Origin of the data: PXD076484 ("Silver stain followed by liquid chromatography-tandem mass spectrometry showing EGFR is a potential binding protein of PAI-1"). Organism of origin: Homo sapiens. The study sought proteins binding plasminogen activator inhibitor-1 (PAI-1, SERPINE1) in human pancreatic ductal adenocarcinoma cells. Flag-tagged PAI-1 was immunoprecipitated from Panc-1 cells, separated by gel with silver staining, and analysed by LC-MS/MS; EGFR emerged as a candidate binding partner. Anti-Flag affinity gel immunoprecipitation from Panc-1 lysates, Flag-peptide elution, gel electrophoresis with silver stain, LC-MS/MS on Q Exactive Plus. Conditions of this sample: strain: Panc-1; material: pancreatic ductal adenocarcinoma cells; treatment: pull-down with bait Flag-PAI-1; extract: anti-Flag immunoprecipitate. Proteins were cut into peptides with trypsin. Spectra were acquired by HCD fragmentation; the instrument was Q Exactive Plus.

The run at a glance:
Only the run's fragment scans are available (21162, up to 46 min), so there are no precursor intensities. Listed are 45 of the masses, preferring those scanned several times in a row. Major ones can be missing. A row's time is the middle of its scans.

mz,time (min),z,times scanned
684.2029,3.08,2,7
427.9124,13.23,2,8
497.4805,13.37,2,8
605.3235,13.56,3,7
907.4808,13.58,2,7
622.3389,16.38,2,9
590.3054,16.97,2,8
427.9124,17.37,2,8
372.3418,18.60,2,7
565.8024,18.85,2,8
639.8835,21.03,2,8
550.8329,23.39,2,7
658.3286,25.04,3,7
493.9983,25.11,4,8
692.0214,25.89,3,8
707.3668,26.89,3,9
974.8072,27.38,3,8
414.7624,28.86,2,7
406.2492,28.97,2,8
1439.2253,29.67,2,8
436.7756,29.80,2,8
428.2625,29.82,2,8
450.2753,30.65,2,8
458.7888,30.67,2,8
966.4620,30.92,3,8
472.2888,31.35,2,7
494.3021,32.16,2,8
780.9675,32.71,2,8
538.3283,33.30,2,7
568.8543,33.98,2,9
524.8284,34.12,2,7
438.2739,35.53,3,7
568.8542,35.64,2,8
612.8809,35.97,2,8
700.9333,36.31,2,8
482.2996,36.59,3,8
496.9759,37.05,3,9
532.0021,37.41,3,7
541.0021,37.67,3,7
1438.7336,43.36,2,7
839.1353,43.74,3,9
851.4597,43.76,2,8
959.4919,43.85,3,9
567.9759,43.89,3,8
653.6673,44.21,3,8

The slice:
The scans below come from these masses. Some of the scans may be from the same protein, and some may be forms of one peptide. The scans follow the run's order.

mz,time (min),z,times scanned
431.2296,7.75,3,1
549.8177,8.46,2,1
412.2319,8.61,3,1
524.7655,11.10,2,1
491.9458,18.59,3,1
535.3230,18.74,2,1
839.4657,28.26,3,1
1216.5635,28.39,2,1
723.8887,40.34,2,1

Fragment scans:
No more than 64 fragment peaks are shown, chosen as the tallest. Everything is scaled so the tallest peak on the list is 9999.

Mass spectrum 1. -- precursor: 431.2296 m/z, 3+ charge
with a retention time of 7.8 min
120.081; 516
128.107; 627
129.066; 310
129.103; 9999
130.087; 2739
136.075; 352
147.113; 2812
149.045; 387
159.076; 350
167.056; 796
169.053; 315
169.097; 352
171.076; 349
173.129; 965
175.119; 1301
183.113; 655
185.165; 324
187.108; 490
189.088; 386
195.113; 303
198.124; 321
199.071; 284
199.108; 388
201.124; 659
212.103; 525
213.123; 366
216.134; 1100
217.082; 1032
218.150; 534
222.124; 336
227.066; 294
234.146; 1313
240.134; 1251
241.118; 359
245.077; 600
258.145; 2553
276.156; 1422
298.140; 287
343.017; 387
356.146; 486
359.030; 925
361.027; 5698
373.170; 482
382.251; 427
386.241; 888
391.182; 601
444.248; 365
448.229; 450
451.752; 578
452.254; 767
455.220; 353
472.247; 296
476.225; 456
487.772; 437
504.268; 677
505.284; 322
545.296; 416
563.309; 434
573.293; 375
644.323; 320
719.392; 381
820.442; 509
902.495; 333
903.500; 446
Peak annotations: {"129.103": "y1-H2O+", "130.087": "y1-NH3+", "147.113": "y1+", "240.134": "b2-H2O+", "241.118": "b2-NH3+", "258.145": "b2+", "276.156": "y2+", "356.146": "b3-NH3+", "373.170": "b3+", "391.182": "y3+", "444.248": "a4+", "451.752": "y8-NH3++", "455.220": "b4-NH3+", "472.247": "b4+", "504.268": "y4+", "545.296": "a5+", "573.293": "b5+", "719.392": "y6+", "820.442": "y7+", "902.495": "y8-NH3+"}
Leading candidate: KEDVTSKLDEK
ID confidence: high
From: Anillin (ANLN, Q9NQW6)

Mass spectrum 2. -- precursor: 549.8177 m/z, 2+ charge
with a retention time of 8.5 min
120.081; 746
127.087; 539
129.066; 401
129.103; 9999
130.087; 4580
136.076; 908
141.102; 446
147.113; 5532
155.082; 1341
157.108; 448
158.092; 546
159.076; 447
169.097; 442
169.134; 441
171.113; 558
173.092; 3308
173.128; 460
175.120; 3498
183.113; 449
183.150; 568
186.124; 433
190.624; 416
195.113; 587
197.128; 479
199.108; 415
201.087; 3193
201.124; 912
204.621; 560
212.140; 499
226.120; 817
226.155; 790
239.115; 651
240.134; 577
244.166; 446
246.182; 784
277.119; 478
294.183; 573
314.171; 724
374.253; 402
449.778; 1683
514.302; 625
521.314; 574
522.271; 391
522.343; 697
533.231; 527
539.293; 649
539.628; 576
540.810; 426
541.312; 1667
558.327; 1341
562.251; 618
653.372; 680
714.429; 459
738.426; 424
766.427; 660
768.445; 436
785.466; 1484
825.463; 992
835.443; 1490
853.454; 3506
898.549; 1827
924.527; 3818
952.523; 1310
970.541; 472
Peak annotations: {"157.108": "y1-H2O+", "158.092": "y1-NH3+", "173.092": "a2+", "175.120": "y1+", "201.087": "b2+", "314.171": "b3+", "449.778": "y9++", "514.302": "y10++", "540.810": "precursor-H2O++", "768.445": "y8-NH3+", "785.466": "y8+", "898.549": "y9+"}
Leading candidate: AELQGLAAVAR
ID confidence: fairly high
From: Isoform 7 of Nephrocystin-3 (NPHP3, Q7Z494-7)

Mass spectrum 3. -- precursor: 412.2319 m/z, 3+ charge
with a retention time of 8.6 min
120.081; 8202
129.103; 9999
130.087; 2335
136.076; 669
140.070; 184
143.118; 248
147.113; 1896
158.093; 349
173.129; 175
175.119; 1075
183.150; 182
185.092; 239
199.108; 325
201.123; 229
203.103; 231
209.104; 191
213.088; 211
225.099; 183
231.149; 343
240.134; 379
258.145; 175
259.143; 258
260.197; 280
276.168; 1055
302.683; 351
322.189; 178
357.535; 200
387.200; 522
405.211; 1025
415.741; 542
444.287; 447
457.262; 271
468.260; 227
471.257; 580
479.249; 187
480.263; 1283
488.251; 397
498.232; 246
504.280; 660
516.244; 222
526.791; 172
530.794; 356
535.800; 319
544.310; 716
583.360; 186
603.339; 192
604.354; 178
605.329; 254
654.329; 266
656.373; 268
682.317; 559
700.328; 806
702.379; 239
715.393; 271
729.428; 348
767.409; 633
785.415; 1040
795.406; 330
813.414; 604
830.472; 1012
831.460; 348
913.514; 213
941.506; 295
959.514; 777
Peak annotations: {"120.081": "F immonium", "129.103": "y1-H2O+", "130.087": "y1-NH3+", "147.113": "y1+", "173.129": "int. SI-CO", "185.092": "int. PS", "201.123": "int. SI", "240.134": "int. KE-H2O", "258.145": "int. KE", "259.143": "b2-NH3+", "260.197": "y2+", "276.168": "b2+", "387.200": "b3-H2O+", "405.211": "b3+", "415.741": "y7++", "444.287": "y4+", "471.257": "y8-H2O++", "479.249": "b8-H2O++", "480.263": "y8++", "488.251": "b8++", "516.244": "int. ETER", "535.800": "y9-NH3++", "544.310": "y9++", "583.360": "y5-NH3+", "729.428": "y6+", "830.472": "y7+", "941.506": "y8-H2O+", "959.514": "y8+"}
Leading candidate: FKETERPSIK
ID confidence: high
From: Anillin (ANLN, Q9NQW6)

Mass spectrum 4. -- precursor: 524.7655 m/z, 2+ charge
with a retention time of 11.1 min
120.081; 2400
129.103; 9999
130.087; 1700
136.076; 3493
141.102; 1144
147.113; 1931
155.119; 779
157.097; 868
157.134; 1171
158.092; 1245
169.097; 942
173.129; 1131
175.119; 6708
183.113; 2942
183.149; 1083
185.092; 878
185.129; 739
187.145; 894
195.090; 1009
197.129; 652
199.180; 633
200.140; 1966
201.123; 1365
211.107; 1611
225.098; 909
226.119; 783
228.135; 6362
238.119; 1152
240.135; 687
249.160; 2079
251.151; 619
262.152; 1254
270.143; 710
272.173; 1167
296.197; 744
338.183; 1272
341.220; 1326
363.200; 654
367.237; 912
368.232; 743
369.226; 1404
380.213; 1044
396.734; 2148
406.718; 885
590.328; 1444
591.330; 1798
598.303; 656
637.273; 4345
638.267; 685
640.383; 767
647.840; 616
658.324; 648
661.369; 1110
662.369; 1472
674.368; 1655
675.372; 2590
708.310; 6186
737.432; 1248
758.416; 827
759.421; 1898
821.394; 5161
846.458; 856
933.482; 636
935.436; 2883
Peak annotations: {"158.092": "y1-NH3+", "175.119": "y1+", "200.140": "a2+", "211.107": "b2-NH3+", "228.135": "b2+", "262.152": "y2+", "341.220": "b3+", "363.200": "y3+", "637.273": "y5+", "708.310": "y6+", "821.394": "y7+", "935.436": "y8+"}
Leading candidate: INLANC[Carbamidomethyl]TSR
ID confidence: high
From: Anillin (ANLN, Q9NQW6)

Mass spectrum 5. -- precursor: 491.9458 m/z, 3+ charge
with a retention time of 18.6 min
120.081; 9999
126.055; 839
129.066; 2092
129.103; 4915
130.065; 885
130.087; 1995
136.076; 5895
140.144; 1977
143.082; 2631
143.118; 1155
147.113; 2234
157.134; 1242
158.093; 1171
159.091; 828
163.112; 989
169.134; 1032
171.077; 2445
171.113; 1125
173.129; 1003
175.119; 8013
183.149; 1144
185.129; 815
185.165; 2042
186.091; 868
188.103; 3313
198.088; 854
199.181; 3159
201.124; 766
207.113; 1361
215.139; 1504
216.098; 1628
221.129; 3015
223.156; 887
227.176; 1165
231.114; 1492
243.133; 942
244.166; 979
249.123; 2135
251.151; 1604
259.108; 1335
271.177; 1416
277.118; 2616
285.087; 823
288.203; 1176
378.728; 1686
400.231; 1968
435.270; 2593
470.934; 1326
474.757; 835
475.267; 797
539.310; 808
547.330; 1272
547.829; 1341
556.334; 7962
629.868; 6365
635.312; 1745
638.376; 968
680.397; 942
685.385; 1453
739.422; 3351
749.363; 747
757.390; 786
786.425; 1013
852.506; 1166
Peak annotations: {"120.081": "F immonium", "158.093": "y1-NH3+", "173.129": "int. TV-CO", "175.119": "y1+", "188.103": "a2+", "198.088": "b2-H2O+", "199.181": "int. LI-CO", "201.124": "int. TV", "215.139": "int. IT", "216.098": "b2+", "221.129": "int. TF-CO", "227.176": "int. LI", "231.114": "int. TF-H2O", "243.133": "int. EL", "249.123": "int. TF", "259.108": "int. FE-H2O", "277.118": "int. FE", "378.728": "y6++", "400.231": "y3+", "435.270": "y7++", "539.310": "y4-NH3+", "547.330": "y9-H2O++", "547.829": "y9-H2O++ isotope", "556.334": "y4+", "629.868": "y10++", "638.376": "y5-NH3+", "680.397": "y11++", "739.422": "y6-NH3+", "852.506": "y7-NH3+"}
Leading candidate: NTFELITVRPQR
ID confidence: high
From: Anillin (ANLN, Q9NQW6)

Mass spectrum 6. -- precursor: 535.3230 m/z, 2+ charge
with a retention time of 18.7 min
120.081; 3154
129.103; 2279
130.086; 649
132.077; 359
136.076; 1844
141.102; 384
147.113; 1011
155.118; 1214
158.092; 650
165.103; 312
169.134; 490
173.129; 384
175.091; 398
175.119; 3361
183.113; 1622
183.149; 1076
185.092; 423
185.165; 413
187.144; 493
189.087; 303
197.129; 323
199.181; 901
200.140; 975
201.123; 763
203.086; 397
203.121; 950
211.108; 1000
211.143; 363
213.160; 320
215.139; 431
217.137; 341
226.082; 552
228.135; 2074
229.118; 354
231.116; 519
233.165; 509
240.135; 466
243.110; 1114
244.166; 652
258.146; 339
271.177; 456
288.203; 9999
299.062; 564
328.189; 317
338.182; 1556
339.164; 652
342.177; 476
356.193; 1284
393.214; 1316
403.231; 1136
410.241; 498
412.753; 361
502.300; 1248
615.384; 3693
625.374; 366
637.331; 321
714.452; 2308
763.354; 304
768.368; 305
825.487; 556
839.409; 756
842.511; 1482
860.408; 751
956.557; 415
Peak annotations: {"158.092": "y1-NH3+", "175.119": "y1+", "185.165": "int. VL-CO", "200.140": "a2+", "201.123": "int. DI-CO", "211.108": "b2-NH3+", "213.160": "int. VL", "228.135": "b2+", "229.118": "int. DI", "243.110": "int. NQ", "271.177": "y2-NH3+", "288.203": "y2+", "328.189": "int. LVD", "338.182": "b3-H2O+", "339.164": "b3-NH3+", "342.177": "int. NQV", "356.193": "b3+", "403.231": "y3+", "412.753": "y7-H2O++", "502.300": "y4+", "615.384": "y5+", "714.452": "y6+", "825.487": "y7-NH3+", "842.511": "y7+", "956.557": "y8+"}
Leading candidate: LNQVLVDIR
ID confidence: high
From: Anillin (ANLN, Q9NQW6)

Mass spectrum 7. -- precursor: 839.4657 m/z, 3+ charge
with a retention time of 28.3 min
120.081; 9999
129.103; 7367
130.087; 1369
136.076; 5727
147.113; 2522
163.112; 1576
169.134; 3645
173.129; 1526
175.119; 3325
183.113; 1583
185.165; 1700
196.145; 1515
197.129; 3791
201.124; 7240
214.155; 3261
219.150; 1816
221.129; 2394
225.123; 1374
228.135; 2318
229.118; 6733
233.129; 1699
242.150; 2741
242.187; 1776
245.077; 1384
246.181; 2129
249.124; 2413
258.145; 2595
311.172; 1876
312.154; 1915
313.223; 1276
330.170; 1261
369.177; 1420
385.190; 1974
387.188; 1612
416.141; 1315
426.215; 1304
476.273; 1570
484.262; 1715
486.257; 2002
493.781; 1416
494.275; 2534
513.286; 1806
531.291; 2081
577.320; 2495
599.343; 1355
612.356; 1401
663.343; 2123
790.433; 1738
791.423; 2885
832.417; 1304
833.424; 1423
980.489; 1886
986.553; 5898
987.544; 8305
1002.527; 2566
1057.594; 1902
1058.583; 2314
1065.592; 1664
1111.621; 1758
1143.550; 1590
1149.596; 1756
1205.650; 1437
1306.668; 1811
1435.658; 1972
Peak annotations: {"120.081": "F immonium", "129.103": "y1-H2O+", "130.087": "y1-NH3+", "147.113": "y1+", "169.134": "int. PV-CO", "197.129": "int. PV", "201.124": "a2+", "221.129": "int. TF-CO", "229.118": "b2+", "242.187": "int. LK", "246.181": "y2+", "249.124": "int. TF", "258.145": "int. TGV", "312.154": "b3-H2O+", "330.170": "b3+", "369.177": "b4-H2O+", "385.190": "int. PGMV", "387.188": "b4+", "476.273": "y4+", "484.262": "int. PGMVV", "486.257": "b5+", "494.275": "y9++", "577.320": "y5+", "599.343": "b6+", "791.423": "y7+", "987.544": "y9+", "1058.583": "y10+", "1065.592": "y20++", "1111.621": "b11+", "1205.650": "y11+"}
Leading candidate: VETGVLKPGMVVTFAPVN[Deamidated]VTTEVK
ID confidence: low
Alternative assignments: VETGVLKPGMVVTFAPVNVTTEVK isolated at M+1 (very low)
From: Elongation factor 1-alpha 1 (EEF1A1, P68104) (or a close relative), if the peptide is right

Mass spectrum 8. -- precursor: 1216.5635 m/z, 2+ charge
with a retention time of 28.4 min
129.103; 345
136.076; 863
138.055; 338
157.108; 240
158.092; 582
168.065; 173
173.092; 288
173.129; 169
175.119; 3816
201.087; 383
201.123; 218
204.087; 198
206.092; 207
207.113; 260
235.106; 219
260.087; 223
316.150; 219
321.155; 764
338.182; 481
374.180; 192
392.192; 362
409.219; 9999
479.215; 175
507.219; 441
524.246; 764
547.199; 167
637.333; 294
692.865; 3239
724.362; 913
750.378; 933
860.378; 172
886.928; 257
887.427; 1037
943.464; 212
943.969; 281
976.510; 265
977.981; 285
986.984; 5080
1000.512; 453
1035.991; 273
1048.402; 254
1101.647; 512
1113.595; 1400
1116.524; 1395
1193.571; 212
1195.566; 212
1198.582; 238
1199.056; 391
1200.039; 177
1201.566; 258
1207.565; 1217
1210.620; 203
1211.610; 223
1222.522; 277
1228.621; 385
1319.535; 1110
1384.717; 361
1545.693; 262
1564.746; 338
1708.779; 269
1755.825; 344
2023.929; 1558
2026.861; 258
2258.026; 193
Peak annotations: {"136.076": "Y immonium", "157.108": "y1-H2O+", "158.092": "y1-NH3+", "173.092": "a2+", "173.129": "int. SL-CO", "175.119": "y1+", "201.087": "b2+", "201.123": "int. SL", "207.113": "int. AY-CO", "235.106": "int. AY", "260.087": "int. SGD", "316.150": "int. DSL", "321.155": "y2-NH3+", "338.182": "y2+", "392.192": "y3-NH3+", "409.219": "y3+", "479.215": "int. YSID", "507.219": "y4-NH3+", "524.246": "y4+", "547.199": "b6+", "637.333": "y5+", "692.865": "y11++", "724.362": "y6+", "750.378": "y12++", "886.928": "y15++", "887.427": "y7+", "943.464": "y16++", "943.969": "y16++ isotope", "977.981": "y17-H2O++", "986.984": "y17++", "1000.512": "y8+", "1035.991": "y18-NH3++", "1048.402": "b11+", "1113.595": "y9+", "1116.524": "y20++", "1207.565": "precursor-H2O++", "1210.620": "y10-H2O+", "1228.621": "y10+", "1319.535": "b13+", "1384.717": "y11+", "1545.693": "b15+", "1708.779": "b16+", "1755.825": "y15-NH3+", "2258.026": "b21+"}
Leading candidate: AESGDSLGSEDRDLLYSIDAYR
ID confidence: high
From: Anillin (ANLN, Q9NQW6)

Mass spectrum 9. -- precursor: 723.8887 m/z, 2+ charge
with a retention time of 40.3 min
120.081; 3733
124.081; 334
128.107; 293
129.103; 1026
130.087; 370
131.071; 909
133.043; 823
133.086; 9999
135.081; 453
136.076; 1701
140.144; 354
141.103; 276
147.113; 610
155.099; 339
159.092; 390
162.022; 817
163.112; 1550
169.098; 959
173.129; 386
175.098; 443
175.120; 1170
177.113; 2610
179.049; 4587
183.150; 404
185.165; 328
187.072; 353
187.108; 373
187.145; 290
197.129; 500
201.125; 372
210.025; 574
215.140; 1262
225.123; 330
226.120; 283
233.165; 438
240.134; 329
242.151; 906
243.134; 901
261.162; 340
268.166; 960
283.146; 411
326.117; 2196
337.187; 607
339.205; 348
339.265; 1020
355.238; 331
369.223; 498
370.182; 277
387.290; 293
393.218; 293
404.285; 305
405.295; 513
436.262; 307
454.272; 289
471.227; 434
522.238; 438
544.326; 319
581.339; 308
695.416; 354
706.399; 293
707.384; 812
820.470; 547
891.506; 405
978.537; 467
Peak annotations: {"120.081": "F immonium", "133.043": "C(cam) immonium", "179.049": "y1+", "215.140": "a2+", "225.123": "b2-H2O+", "240.134": "int. APA", "243.134": "b2+", "268.166": "int. PAV", "326.117": "y2+", "339.205": "int. APAV", "393.218": "b4-H2O+", "581.339": "b6+"}
Leading candidate: ELAPAVSVLQLFC[Carbamidomethyl]
ID confidence: very low
From: Coatomer subunit gamma-1 (COPG1, Q9Y678) (or a close relative), if the peptide is right

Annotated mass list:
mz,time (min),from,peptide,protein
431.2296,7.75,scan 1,KEDVTSKLDEK,ANLN
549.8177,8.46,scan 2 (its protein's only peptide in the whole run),AELQGLAAVAR,NPHP3 (rests on one peptide)
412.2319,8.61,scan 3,FKETERPSIK,ANLN
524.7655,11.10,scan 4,INLANC[Carbamidomethyl]TSR,ANLN
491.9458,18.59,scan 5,NTFELITVRPQR,ANLN
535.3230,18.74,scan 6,LNQVLVDIR,ANLN
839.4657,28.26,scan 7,VETGVLKPGMVVTFAPVN[Deamidated]VTTEVK (only a guess),"EEF1A1 (or a close relative), if the peptide is right"
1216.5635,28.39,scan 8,AESGDSLGSEDRDLLYSIDAYR,ANLN
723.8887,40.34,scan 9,ELAPAVSVLQLFC[Carbamidomethyl] (only a guess),"COPG1 (or a close relative), if the peptide is right"

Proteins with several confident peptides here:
- Scans 1, 3, 4, 5, 6 and 8: 6 peptides of Anillin (ANLN, Q9NQW6). These scans cover residues 656-677, 681-690, 696-706, 1032-1040, 1054-1065 and 1102-1110 of its 1124 residues.